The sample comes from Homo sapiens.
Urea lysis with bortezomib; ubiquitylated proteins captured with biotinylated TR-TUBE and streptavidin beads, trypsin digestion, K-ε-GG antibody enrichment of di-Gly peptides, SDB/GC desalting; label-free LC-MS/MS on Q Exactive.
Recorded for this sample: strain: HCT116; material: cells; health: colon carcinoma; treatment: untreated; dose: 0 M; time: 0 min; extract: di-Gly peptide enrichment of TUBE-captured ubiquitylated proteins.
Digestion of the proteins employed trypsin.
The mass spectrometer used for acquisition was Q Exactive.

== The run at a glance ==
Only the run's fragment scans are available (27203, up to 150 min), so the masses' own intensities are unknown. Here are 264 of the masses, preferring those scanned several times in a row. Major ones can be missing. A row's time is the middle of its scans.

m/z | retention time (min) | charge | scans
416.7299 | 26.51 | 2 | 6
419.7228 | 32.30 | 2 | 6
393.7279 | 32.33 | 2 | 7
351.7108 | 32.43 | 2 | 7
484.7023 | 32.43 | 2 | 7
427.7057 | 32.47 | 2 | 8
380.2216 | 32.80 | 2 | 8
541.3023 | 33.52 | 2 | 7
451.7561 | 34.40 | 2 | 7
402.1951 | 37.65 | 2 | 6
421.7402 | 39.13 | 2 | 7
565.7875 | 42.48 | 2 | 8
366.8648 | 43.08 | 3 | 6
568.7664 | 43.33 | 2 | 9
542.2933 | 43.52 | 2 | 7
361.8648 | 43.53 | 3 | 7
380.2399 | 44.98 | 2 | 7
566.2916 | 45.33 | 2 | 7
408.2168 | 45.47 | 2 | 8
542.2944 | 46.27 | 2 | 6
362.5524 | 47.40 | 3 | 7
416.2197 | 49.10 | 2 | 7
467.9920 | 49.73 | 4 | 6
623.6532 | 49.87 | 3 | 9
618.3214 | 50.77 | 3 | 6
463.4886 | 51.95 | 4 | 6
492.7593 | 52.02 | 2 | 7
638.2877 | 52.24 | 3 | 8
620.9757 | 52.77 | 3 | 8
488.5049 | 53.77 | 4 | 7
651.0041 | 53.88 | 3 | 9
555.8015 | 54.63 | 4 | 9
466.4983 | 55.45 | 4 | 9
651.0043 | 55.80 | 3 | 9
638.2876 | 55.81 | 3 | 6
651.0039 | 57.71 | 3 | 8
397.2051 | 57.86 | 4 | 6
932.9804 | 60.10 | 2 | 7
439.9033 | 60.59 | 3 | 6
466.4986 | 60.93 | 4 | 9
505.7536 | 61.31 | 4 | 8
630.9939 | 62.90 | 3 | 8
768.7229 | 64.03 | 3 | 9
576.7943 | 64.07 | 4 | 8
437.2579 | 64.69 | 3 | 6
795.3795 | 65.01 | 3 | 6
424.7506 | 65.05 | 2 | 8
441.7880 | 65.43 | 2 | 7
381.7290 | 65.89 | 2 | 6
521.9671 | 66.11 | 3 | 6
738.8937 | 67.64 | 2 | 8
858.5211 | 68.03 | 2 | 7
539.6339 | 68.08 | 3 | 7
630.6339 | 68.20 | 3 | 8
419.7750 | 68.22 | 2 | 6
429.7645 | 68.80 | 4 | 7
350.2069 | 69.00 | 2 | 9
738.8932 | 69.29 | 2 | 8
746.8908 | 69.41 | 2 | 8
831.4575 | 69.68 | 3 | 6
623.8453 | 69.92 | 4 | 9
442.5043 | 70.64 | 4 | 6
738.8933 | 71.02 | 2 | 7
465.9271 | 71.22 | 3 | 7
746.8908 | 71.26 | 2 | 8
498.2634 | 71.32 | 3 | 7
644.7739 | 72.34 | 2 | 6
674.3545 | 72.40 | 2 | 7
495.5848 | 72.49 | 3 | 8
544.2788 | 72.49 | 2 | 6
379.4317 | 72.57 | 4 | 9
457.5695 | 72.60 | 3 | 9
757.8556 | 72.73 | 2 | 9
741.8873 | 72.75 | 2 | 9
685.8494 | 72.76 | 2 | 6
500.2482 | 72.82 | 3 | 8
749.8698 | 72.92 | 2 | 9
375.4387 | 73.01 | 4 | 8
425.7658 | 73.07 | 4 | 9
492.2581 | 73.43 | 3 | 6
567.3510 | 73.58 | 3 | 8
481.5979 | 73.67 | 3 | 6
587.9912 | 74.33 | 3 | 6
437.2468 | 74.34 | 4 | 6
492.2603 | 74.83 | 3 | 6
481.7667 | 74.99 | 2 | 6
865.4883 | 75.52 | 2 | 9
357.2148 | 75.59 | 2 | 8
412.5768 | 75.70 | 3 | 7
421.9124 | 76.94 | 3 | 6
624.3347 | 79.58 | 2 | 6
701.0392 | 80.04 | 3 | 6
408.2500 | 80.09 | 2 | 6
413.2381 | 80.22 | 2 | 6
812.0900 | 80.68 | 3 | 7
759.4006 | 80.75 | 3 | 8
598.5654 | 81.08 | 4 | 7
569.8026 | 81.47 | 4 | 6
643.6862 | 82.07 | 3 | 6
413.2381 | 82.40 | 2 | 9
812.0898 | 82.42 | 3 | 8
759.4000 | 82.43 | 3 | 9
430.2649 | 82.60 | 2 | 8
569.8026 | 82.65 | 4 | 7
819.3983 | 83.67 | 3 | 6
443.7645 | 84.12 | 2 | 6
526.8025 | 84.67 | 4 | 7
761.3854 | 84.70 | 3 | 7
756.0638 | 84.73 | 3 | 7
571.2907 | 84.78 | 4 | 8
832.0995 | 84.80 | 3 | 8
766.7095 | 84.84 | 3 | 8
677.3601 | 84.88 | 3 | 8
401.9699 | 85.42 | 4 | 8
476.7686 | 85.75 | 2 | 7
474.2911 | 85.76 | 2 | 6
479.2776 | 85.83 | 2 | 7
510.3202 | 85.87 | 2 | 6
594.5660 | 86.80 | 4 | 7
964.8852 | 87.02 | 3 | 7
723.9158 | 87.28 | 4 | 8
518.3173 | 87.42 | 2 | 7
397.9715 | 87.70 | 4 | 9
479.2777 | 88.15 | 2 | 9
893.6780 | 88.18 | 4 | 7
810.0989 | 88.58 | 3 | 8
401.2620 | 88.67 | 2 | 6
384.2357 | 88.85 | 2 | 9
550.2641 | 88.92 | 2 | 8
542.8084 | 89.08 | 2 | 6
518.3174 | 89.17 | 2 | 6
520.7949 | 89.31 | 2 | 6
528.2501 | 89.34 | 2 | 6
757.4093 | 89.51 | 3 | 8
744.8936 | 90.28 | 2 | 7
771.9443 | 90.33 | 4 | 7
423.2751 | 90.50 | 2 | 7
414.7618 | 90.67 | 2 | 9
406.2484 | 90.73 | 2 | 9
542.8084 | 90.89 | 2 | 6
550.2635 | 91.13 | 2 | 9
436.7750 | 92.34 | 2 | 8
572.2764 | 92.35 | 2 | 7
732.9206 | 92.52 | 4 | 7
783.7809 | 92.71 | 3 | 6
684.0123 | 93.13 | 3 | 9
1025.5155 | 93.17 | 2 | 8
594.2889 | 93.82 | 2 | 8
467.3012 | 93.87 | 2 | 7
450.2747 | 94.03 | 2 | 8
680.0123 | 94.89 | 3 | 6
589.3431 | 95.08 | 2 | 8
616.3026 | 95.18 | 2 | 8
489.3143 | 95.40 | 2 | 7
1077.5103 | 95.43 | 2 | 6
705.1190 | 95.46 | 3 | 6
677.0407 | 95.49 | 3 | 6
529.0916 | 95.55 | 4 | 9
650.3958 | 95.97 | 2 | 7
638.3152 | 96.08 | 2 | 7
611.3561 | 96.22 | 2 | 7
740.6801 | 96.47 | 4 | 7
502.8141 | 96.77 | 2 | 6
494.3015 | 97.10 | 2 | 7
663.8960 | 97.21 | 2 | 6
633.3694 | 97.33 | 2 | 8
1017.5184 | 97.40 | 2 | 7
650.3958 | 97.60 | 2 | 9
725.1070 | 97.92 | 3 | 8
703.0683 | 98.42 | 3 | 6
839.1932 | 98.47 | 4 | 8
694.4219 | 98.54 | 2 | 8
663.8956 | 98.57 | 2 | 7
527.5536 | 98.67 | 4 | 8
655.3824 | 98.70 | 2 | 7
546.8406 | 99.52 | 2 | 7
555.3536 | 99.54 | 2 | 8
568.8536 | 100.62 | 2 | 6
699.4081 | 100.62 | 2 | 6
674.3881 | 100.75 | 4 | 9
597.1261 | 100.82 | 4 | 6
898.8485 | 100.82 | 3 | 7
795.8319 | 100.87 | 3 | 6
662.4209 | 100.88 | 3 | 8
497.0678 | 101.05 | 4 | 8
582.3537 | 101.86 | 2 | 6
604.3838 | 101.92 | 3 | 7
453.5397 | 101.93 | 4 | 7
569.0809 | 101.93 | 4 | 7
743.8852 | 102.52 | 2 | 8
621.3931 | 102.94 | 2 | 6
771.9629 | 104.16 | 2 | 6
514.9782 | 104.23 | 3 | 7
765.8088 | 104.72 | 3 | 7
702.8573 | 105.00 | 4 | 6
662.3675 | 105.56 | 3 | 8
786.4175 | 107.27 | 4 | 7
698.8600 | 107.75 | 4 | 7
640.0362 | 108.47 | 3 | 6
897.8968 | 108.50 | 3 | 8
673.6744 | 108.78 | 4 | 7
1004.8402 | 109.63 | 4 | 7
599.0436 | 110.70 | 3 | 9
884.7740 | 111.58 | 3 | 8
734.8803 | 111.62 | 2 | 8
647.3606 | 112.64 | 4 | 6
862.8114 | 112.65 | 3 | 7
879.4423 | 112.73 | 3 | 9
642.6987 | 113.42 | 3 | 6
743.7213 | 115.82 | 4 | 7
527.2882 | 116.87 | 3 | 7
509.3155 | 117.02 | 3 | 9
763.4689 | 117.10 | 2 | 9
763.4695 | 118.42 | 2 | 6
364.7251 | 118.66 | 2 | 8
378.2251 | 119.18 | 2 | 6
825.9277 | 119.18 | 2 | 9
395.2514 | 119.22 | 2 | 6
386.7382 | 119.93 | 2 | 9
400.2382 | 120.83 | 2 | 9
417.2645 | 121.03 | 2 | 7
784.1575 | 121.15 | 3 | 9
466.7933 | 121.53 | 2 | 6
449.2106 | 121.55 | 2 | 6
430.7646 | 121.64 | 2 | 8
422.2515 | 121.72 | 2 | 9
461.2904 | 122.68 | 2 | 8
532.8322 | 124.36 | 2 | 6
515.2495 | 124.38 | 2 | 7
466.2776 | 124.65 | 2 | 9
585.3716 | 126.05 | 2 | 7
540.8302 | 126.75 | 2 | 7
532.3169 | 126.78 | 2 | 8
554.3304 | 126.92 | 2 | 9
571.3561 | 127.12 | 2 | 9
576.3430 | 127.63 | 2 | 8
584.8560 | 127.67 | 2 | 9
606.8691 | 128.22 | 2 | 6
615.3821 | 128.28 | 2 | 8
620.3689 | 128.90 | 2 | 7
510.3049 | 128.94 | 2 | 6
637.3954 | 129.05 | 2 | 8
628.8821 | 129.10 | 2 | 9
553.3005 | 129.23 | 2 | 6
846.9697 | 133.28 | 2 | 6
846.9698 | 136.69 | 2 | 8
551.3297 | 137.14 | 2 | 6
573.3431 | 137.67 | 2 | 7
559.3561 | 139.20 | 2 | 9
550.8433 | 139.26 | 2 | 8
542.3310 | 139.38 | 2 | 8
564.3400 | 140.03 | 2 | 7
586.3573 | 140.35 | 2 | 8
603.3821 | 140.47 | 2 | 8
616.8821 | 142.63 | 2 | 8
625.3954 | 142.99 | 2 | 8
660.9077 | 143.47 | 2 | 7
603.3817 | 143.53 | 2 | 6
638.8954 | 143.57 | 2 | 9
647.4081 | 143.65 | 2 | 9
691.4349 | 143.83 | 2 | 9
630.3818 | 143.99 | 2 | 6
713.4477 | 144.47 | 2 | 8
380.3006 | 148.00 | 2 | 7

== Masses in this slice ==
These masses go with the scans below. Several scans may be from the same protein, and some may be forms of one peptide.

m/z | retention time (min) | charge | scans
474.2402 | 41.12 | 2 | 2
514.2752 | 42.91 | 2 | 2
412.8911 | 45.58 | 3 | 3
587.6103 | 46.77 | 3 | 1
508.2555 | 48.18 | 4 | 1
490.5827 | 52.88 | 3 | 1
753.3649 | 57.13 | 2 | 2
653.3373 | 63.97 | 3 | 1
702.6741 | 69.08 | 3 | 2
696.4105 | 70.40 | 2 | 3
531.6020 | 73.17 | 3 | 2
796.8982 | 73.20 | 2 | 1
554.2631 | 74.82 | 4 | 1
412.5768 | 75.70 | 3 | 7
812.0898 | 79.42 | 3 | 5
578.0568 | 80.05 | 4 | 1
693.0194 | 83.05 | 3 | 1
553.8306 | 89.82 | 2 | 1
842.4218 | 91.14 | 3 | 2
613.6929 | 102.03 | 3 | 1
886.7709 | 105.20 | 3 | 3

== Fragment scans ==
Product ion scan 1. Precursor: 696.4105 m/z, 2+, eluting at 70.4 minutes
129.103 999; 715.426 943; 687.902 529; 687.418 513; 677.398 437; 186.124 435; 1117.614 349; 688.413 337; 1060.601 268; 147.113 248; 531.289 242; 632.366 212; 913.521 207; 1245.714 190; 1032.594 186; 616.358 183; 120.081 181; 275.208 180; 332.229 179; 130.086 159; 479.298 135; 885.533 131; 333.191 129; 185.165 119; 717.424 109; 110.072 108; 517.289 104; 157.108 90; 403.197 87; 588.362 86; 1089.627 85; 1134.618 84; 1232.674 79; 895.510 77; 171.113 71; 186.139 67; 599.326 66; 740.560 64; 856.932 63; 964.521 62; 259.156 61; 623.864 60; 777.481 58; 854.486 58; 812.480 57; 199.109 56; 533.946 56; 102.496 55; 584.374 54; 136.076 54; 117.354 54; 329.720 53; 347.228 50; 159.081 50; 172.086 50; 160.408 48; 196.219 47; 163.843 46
Fragment annotation:
147.11	y1
275.21	y2
332.23	y3
479.30	y4
677.40	y6
517.29	b4
616.36	b5
715.43	b6
812.48	b7
913.52	b8
1060.60	b9
1117.61	b10
1245.71	b11
129.10	y1-H2O
130.09	y1-NH3
599.33	b5-NH3
895.51	b8-H2O
588.36	a5
885.53	a8
1032.59	a9
1089.63	a10
687.90	prec-NH3++
171.11	PT-CO internal
186.12	GK internal
199.11	PT internal
333.19	FGK internal
403.20	PTFG internal
120.08	F immonium
Candidate: RFVNVVPTFGKK
Reliability: confident
Other contenders: n/a
From: Ubiquitin-like FUBI-ribosomal protein eS30 fusion protein (FAU, P62861)

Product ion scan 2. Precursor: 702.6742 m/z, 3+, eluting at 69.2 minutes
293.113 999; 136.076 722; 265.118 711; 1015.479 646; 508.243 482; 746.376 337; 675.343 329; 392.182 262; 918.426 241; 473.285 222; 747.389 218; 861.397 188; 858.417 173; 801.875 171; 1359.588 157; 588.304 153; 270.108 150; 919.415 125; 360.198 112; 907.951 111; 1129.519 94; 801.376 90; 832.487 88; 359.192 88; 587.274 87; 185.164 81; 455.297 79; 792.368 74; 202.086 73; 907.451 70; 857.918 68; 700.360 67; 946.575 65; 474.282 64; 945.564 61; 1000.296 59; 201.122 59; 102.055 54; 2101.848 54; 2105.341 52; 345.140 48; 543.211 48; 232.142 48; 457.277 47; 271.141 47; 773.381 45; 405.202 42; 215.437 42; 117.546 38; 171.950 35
Fragment annotation:
232.14	y2
360.20	y3
473.29	y4
588.30	y5
675.34	y6
746.38	y7
861.40	y8
918.43	y9
1015.48	y10
508.24	y10++
1129.52	y11
801.38	y14++
857.92	y15++
907.45	y16++
293.11	b2
392.18	b3
792.37	y14-H2O++
265.12	a2
270.11	PGD internal
345.14	TEN internal
455.30	VLK[GG] internal
457.28	LK[GG]T internal
587.27	K[GG]TEN internal
102.06	E immonium
136.08	Y immonium
801.88	y14++ M+1
907.95	y16++ M+1
Candidate: YEVLK[GG]TENPGDASDLQGR
Reliability: confident
Other contenders: n/a
From: Periplakin (PPL, O60437)

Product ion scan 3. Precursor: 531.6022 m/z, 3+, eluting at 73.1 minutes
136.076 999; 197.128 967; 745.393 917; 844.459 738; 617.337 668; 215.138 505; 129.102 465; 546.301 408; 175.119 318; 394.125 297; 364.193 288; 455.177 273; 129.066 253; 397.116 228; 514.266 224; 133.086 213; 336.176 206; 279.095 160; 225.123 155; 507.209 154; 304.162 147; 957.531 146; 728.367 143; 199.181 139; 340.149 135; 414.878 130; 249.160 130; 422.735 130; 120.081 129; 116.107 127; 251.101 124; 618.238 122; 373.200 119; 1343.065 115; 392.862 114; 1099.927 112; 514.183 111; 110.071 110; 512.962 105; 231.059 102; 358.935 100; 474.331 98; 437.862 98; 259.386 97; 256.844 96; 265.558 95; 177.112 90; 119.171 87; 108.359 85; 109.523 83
Fragment annotation:
175.12	y1
304.16	y2
546.30	y3
617.34	y4
745.39	y5
373.20	y5++
844.46	y6
422.74	y6++
957.53	y7
728.37	y5-NH3
364.19	y5-H2O++
225.12	b2-H2O
340.15	b3-H2O
455.18	b4-H2O
618.24	b5-H2O
215.14	a2
231.06	DD internal
251.10	DY-CO internal
279.10	DY internal
394.13	DDY internal
507.21	IDDY internal
136.08	Y immonium
Candidate: EIDDYIVQAK[GG]ER
Reliability: confident
Other contenders: n/a
From: Receptor expression-enhancing protein 3 (REEP3, Q6NUK4)

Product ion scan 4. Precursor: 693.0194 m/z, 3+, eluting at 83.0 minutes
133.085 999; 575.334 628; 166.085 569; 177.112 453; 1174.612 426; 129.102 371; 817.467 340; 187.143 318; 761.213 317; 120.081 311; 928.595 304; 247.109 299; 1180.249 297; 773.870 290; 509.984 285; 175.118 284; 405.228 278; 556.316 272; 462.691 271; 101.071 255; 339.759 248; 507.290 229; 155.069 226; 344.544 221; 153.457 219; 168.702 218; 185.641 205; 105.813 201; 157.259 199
Fragment annotation:
175.12	y1
405.23	y3
575.33	y5
817.47	y6
1174.61	y9
247.11	b2
101.07	Q immonium
Candidate: VM[Oxidation]ETQAQVDELK[GG]GIMVR
Reliability: fairly confident
Other contenders: n/a
From: Vesicle-associated membrane protein 7 (VAMP7, P51809)

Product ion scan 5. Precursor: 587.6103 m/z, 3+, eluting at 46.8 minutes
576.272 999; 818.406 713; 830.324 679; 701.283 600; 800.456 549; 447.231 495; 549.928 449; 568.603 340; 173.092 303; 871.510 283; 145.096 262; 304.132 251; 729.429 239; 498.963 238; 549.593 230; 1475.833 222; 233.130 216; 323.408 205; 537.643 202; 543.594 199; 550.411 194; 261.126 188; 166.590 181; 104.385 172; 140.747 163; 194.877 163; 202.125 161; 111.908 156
Fragment annotation:
447.23	y4
576.27	y5
818.41	y6
701.28	b6
830.32	b7
Candidate: RDEEGNEIK[GG]ESNAR
Reliability: fairly confident
Other contenders: n/a
From: RNA polymerase-associated protein LEO1 (LEO1, Q8WVC0)

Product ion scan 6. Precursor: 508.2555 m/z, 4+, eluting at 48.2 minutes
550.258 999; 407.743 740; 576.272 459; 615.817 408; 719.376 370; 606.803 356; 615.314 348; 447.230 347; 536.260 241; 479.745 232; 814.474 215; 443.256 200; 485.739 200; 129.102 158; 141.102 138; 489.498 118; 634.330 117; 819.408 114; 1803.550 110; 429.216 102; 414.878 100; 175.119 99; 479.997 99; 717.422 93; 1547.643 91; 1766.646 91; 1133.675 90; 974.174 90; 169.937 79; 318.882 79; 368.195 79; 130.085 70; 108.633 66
Fragment annotation:
175.12	y1
447.23	y4
576.27	y5
485.74	b8++
550.26	b9++
606.80	b10++
429.22	y4-H2O
Candidate: IRRDEEGNEIK[GG]ESNAR
Reliability: fairly confident
Other contenders: n/a
From: RNA polymerase-associated protein LEO1 (LEO1, Q8WVC0)

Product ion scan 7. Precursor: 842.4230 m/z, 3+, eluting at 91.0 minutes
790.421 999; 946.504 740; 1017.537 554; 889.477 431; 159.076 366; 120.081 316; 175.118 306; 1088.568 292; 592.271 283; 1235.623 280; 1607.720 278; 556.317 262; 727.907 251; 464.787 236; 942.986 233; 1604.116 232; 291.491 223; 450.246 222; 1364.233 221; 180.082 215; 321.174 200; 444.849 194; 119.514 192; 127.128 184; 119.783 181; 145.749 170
Fragment annotation:
175.12	y1
556.32	y5
790.42	y7
889.48	y8
946.50	y9
1017.54	y10
1088.57	y11
159.08	b2
592.27	b6
120.08	F immonium
Candidate: TGASFQK[GG]AQQEFAAGVFSNPAVR
Reliability: fairly confident
Other contenders: n/a
From: Secretory carrier-associated membrane protein 3 (SCAMP3, O14828)

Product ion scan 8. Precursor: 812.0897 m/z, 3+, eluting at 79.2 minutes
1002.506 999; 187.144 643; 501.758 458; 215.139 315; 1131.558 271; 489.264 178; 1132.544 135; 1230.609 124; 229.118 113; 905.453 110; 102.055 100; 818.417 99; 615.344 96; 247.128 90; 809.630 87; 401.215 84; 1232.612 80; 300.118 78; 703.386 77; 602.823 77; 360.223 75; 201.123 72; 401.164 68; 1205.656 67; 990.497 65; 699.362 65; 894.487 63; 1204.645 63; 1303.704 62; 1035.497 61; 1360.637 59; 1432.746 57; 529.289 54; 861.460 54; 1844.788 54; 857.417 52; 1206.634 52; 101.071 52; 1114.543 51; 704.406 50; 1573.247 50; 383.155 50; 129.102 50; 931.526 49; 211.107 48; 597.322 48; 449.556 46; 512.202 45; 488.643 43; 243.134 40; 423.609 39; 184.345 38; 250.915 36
Fragment annotation: no ion series assigned
Candidate: no peptide assigned

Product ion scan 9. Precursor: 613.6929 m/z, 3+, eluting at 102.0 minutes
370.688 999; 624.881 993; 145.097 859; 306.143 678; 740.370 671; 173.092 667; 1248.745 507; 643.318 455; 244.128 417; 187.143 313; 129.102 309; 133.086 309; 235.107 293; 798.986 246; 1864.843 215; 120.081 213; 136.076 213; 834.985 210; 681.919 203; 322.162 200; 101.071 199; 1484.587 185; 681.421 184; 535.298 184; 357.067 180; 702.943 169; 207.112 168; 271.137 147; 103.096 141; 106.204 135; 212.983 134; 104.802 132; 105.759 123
Fragment annotation:
1248.75	y10
624.88	y10++
681.42	y11++
173.09	b2
244.13	b3
129.10	y1-H2O
145.10	a2
306.14	AAY internal
101.07	Q immonium
136.08	Y immonium
681.92	y11++ M+1
Candidate: TAAYAIPMLQLLLHRK
Reliability: fairly confident
Other contenders: n/a
From: Probable ATP-dependent RNA helicase DDX56 (DDX56, Q9NY93)

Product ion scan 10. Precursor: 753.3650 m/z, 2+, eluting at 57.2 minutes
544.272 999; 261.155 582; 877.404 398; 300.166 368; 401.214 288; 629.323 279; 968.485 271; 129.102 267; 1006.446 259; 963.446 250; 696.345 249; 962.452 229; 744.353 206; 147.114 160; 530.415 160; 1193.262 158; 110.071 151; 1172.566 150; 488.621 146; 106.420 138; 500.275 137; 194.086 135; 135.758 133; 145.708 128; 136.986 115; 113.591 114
Fragment annotation:
147.11	y1
261.16	y2
544.27	y5
877.40	y8
1006.45	y9
300.17	b2
401.21	b3
629.32	b5
962.45	b8
129.10	y1-H2O
744.35	prec-H2O++
Candidate: K[GG]GTVEGFEPADNK
Reliability: confident
Other contenders: n/a
From: Signal recognition particle 14 kDa protein (SRP14, P37108)

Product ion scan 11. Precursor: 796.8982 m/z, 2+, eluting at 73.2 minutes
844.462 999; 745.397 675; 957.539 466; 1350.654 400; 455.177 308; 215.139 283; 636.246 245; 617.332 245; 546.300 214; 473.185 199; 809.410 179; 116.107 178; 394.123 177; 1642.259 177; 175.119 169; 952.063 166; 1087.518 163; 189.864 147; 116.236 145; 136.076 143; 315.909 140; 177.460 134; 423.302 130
Same neutral mass as scan 3, in a different charge state and at about the same time. Recurring here: that scan's y1, y3, y4, y5, y6 and y7.
Fragment annotation:
175.12	y1
546.30	y3
617.33	y4
745.40	y5
844.46	y6
957.54	y7
1350.65	y10
473.19	b4
636.25	b5
455.18	b4-H2O
215.14	a2
394.12	DDY internal
136.08	Y immonium
Candidate: EIDDYIVQAK[GG]ER
Reliability: confident
Other contenders: n/a
From: Receptor expression-enhancing protein 3 (REEP3, Q6NUK4)

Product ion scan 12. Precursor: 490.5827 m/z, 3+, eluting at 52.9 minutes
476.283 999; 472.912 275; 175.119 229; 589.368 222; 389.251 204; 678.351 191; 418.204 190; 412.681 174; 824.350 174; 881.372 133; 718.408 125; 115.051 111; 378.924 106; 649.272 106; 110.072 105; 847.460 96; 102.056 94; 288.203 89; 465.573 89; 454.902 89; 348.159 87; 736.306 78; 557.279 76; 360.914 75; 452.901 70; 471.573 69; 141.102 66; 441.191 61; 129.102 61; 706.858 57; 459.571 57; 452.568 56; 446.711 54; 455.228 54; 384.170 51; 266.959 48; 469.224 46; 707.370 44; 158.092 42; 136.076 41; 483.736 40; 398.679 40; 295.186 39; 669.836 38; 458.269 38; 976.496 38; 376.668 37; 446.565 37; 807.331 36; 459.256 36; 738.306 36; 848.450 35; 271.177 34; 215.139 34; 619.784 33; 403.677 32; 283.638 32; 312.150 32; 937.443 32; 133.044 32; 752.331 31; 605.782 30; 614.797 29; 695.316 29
Fragment annotation:
175.12	y1
288.20	y2
389.25	y3
476.28	y4
589.37	y5
295.19	y5++
718.41	y6
847.46	y7
976.50	y8
557.28	y9++
312.15	b4++
752.33	b5
376.67	b5++
881.37	b6
441.19	b6++
158.09	y1-NH3
271.18	y2-NH3
458.27	y4-H2O
459.26	y4-NH3
605.78	y10-NH3++
215.14	TL internal
102.06	E immonium
110.07	H immonium
Candidate: K[GG]NHEEEISTLR
Reliability: confident
Other contenders: n/a
From: Keratin, type I cytoskeletal 19 (KRT19, P08727) (or a close relative)

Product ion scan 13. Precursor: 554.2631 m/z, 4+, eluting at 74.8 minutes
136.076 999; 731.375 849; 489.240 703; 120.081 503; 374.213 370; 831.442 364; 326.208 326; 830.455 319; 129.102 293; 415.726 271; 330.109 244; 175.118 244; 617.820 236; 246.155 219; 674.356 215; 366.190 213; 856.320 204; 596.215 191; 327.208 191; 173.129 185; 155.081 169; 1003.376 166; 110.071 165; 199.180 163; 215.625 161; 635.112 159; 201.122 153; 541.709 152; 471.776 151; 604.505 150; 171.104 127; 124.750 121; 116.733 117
Fragment annotation:
175.12	y1
246.16	y2
374.21	y3
489.24	y4
731.38	y5
366.19	y5++
415.73	y6++
330.11	b3-H2O
596.22	b5-H2O
856.32	b7-H2O
173.13	TV-CO internal
201.12	TV internal
110.07	H immonium
120.08	F immonium
136.08	Y immonium
Candidate: EAM[Oxidation]EHPYFYTVVK[GG]DQAR
Reliability: fairly confident
Other contenders: n/a
From: Casein kinase II subunit alpha (CSNK2A1, P68400) (or a close relative)

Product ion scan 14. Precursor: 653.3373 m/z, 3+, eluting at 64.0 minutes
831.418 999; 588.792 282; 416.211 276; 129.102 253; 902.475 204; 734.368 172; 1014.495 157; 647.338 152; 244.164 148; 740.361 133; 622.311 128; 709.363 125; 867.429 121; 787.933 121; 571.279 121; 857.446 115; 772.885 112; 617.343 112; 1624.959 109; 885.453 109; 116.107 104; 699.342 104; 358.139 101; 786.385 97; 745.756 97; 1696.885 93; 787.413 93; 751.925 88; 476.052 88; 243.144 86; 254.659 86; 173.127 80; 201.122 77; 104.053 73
Fragment annotation:
244.16	y2
647.34	y7
734.37	y8
831.42	y9
416.21	y9++
201.12	b2
699.34	b6
786.39	b7
885.45	b8
129.10	y1-H2O
867.43	b8-H2O
173.13	a2
857.45	a8
Candidate: ISDVHFSVK[GG]PSASASSPK
Reliability: fairly confident
Other contenders: n/a
From: Chromobox protein homolog 6 (CBX6, O95503)

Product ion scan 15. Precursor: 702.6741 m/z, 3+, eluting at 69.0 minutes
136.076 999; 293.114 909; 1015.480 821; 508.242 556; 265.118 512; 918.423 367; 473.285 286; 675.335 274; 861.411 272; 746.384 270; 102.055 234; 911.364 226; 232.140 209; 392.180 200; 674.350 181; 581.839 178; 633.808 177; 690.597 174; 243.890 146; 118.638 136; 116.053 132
Same precursor as scan 2 and at about the same time. The peaks in common include that scan's y2, y4, y6, y7, y8, y9, y10 and y10++.
Fragment annotation:
232.14	y2
473.29	y4
675.34	y6
746.38	y7
861.41	y8
918.42	y9
1015.48	y10
508.24	y10++
293.11	b2
392.18	b3
265.12	a2
102.06	E immonium
136.08	Y immonium
Candidate: YEVLK[GG]TENPGDASDLQGR
Reliability: confident
Other contenders: n/a
From: Periplakin (PPL, O60437)

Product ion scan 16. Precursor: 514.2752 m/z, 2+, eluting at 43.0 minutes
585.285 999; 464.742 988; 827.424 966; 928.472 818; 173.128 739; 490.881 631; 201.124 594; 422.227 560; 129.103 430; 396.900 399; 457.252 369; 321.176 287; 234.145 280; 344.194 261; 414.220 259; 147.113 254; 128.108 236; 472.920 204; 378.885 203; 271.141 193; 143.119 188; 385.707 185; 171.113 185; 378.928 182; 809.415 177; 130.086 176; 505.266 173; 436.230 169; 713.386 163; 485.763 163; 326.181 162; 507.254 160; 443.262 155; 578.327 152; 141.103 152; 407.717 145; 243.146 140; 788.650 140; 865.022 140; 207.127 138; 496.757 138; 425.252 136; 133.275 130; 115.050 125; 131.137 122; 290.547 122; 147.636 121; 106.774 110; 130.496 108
Fragment annotation:
147.11	y1
234.15	y2
321.18	y3
422.23	y4
585.29	y5
827.42	y6
414.22	y6++
928.47	y7
464.74	y7++
201.12	b2
443.26	b3
129.10	y1-H2O
130.09	y1-NH3
809.42	y6-H2O
425.25	b3-H2O
173.13	a2
505.27	prec-H2O++
326.18	TK[GG]-H2O internal
344.19	TK[GG] internal
507.25	TK[GG]Y internal
Candidate: VTK[GG]YTSSK
Reliability: confident
Other contenders: n/a
From: Histone H2B type 1-D (H2BC5, P58876) (or a close relative)

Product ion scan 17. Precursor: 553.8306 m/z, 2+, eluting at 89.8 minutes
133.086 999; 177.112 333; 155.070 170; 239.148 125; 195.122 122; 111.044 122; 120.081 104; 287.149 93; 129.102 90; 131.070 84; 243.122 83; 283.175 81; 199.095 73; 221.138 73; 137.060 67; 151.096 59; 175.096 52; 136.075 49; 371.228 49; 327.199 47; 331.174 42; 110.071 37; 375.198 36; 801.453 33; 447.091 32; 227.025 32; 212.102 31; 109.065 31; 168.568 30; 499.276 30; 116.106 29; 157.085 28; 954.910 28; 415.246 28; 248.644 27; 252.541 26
Fragment annotation: no ion series assigned
Candidate: no reliable match

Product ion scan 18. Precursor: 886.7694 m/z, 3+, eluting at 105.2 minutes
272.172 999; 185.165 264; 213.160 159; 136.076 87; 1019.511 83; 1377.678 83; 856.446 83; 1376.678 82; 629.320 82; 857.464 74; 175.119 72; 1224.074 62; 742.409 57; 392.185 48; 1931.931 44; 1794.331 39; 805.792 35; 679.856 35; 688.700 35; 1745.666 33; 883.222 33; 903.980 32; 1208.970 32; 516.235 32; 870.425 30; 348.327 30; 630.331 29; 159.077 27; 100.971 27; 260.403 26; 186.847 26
Fragment annotation:
175.12	y1
272.17	y2
629.32	y5
742.41	y6
856.45	y7
1019.51	y8
1376.68	y10
213.16	b2
185.17	a2
159.08	GT internal
136.08	Y immonium
1377.68	y10 M+1
Candidate: VLGTEDLYDYIDK[GG]YNIELDPR
Reliability: fairly confident
Other contenders: n/a
From: Casein kinase II subunit alpha (CSNK2A1, P68400)

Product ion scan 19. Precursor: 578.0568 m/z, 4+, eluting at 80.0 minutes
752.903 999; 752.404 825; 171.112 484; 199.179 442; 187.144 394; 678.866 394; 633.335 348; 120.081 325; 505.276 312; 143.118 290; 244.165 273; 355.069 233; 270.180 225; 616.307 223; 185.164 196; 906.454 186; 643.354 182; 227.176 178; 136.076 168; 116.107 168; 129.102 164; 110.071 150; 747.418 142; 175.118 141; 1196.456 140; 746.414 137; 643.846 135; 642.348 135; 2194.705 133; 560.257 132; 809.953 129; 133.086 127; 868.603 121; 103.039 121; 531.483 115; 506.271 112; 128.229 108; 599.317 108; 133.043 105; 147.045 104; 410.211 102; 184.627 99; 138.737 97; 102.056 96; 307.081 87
Fragment annotation:
244.17	y2
505.28	y4
633.34	y5
746.41	y6
906.45	y7
171.11	b2
270.18	b3
129.10	y1-H2O
616.31	y5-NH3
643.35	b12-NH3++
143.12	a2
110.07	H immonium
120.08	F immonium
133.04	C(cam) immonium
Candidate: VAVLDGK[GG]HTGPITC[Carbamidomethyl]LQFNPK
Reliability: fairly confident
Other contenders: n/a
From: WD repeat-containing protein 82 (WDR82, Q6UXN9)

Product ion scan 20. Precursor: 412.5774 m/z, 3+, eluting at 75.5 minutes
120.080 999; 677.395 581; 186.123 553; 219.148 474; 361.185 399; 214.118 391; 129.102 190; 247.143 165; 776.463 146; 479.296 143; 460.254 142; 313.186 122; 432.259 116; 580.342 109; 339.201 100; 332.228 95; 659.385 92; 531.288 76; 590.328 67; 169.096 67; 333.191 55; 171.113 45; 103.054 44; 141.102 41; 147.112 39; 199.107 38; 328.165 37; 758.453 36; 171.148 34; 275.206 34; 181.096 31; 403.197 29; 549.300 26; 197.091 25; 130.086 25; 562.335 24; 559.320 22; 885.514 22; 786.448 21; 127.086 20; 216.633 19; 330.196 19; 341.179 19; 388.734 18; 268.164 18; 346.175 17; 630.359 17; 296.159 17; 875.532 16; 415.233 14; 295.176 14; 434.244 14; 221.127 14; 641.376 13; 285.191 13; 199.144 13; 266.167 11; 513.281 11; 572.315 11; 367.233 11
Against scan 1, this peptide measures about 156.10 Da lighter. The peaks in common include scan 1's y1, y2, y3, y4 and y6. Shifted by that mass: that scan's b4 to 361.19 (b3 here), b5 to 460.25 (b4 here), b6 to 559.32 (b5 here).
Fragment annotation:
147.11	y1
275.21	y2
332.23	y3
479.30	y4
580.34	y5
677.40	y6
339.20	y6++
776.46	y7
388.73	y7++
875.53	y8
247.14	b2
361.19	b3
460.25	b4
559.32	b5
129.10	y1-H2O
130.09	y1-NH3
562.34	y5-H2O
659.39	y6-H2O
330.20	y6-H2O++
758.45	y7-H2O
219.15	a2
333.19	a3
432.26	a4
171.11	PT-CO internal
171.15	VV-CO internal
181.10	PT-H2O internal
186.12	GK internal
199.11	PT internal
199.14	VV internal
214.12	VN internal
313.19	VNV internal
328.17	PTF-H2O internal
346.18	PTF internal
403.20	PTFG internal
531.29	PTFGK internal
120.08	F immonium
Candidate: FVNVVPTFGKK
Reliability: confident
Other contenders: n/a
From: Ubiquitin-like FUBI-ribosomal protein eS30 fusion protein (FAU, P62861)

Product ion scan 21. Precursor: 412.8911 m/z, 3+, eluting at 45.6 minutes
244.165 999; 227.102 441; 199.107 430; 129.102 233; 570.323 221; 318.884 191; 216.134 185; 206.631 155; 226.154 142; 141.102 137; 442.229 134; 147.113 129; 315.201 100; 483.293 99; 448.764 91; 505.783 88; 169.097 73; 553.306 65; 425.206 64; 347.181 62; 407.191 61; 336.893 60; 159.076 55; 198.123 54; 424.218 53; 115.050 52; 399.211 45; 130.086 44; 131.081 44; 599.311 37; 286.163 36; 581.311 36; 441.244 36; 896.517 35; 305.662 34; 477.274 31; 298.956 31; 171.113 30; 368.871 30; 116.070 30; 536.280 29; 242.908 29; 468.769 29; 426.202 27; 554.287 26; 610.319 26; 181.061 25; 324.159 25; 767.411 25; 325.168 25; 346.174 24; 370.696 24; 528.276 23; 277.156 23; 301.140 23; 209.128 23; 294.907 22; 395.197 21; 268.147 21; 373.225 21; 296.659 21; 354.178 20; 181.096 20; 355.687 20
Fragment annotation:
147.11	y1
244.17	y2
315.20	y3
206.63	y4++
483.29	y5
570.32	y6
505.78	y9++
227.10	b2
324.16	b3
425.21	b4
129.10	y1-H2O
130.09	y1-NH3
226.15	y2-H2O
407.19	b4-H2O
325.17	b5-H2O++
199.11	a2
131.08	SA-CO internal
141.10	AP-CO internal
159.08	SA internal
169.10	AP internal
441.24	PTK[GG] internal
528.28	PTK[GG]S internal
599.31	PTK[GG]SA internal
Candidate: PEPTK[GG]SAPAPK
Reliability: confident
Other contenders: n/a
From: Histone H2B type 1-D (H2BC5, P58876)

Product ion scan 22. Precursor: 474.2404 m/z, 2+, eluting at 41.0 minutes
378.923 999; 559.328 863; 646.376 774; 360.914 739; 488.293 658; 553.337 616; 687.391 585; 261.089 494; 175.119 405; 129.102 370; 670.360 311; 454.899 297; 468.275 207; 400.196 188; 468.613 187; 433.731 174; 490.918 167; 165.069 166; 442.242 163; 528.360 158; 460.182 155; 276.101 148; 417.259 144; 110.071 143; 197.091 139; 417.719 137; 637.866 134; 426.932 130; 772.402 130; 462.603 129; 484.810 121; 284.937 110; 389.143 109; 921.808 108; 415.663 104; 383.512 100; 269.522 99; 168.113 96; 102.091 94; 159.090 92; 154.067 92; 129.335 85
Fragment annotation:
175.12	y1
417.26	y2
488.29	y3
559.33	y4
687.39	y5
417.72	y6++
261.09	b2
389.14	b3
460.18	b4
670.36	y5-NH3
197.09	b2-CH4SO
442.24	prec-CH4SO++
Candidate: [Acetyl]-AM[Oxidation]QAAK[GG]R
Reliability: confident
Other contenders: n/a
From: Splicing factor 3B subunit 6 (SF3B6, Q9Y3B4)

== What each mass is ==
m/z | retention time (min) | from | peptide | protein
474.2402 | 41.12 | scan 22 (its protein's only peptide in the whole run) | [Acetyl]-AM[Oxidation]QAAK[GG]R | SF3B6 (rests on one peptide)
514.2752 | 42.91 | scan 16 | VTK[GG]YTSSK | H2BC5 (or a close relative)
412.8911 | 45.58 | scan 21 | PEPTK[GG]SAPAPK | H2BC5
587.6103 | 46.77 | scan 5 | RDEEGNEIK[GG]ESNAR | LEO1
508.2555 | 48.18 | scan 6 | IRRDEEGNEIK[GG]ESNAR | LEO1
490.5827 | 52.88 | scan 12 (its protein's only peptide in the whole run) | K[GG]NHEEEISTLR | KRT19 (or a close relative) (rests on one peptide)
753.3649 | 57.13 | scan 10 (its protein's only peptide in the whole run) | K[GG]GTVEGFEPADNK | SRP14 (rests on one peptide)
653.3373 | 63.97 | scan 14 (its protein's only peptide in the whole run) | ISDVHFSVK[GG]PSASASSPK | CBX6 (rests on one peptide)
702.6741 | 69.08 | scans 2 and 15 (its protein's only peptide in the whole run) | YEVLK[GG]TENPGDASDLQGR | PPL (rests on one peptide)
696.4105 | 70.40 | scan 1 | RFVNVVPTFGKK | FAU
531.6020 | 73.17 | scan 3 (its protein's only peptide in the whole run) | EIDDYIVQAK[GG]ER | REEP3 (rests on one peptide)
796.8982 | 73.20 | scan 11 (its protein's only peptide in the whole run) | EIDDYIVQAK[GG]ER | REEP3 (rests on one peptide)
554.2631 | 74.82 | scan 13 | EAM[Oxidation]EHPYFYTVVK[GG]DQAR | CSNK2A1 (or a close relative)
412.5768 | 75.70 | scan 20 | FVNVVPTFGKK | FAU
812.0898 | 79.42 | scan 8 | not assigned | -
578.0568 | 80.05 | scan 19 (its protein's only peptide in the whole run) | VAVLDGK[GG]HTGPITC[Carbamidomethyl]LQFNPK | WDR82 (rests on one peptide)
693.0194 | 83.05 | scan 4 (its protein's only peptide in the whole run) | VM[Oxidation]ETQAQVDELK[GG]GIMVR | VAMP7 (rests on one peptide)
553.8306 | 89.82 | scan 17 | not assigned | -
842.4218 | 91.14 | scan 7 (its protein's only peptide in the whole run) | TGASFQK[GG]AQQEFAAGVFSNPAVR | SCAMP3 (rests on one peptide)
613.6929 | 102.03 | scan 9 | TAAYAIPMLQLLLHRK | DDX56
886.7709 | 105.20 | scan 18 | VLGTEDLYDYIDK[GG]YNIELDPR | CSNK2A1

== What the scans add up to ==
- Scans 1 and 20: 2 peptides of Ubiquitin-like FUBI-ribosomal protein eS30 fusion protein (FAU, P62861). These scans cover residues 115-126 of its 133 residues.
- Scans 5 and 6: 2 peptides of RNA polymerase-associated protein LEO1 (LEO1, Q8WVC0). These scans cover residues 424-439 of its 666 residues.
- Scans 13 and 18: 2 peptides of Casein kinase II subunit alpha (CSNK2A1, P68400). These scans cover residues 248-268 and 317-333 of its 391 residues. 1 of the peptides could also come from a close relative.
- Scans 16 and 21: 2 peptides of Histone H2B type 1-D (H2BC5, P58876). These scans cover residues 2-12 and 119-126 of its 126 residues. 1 of the peptides could also come from a close relative.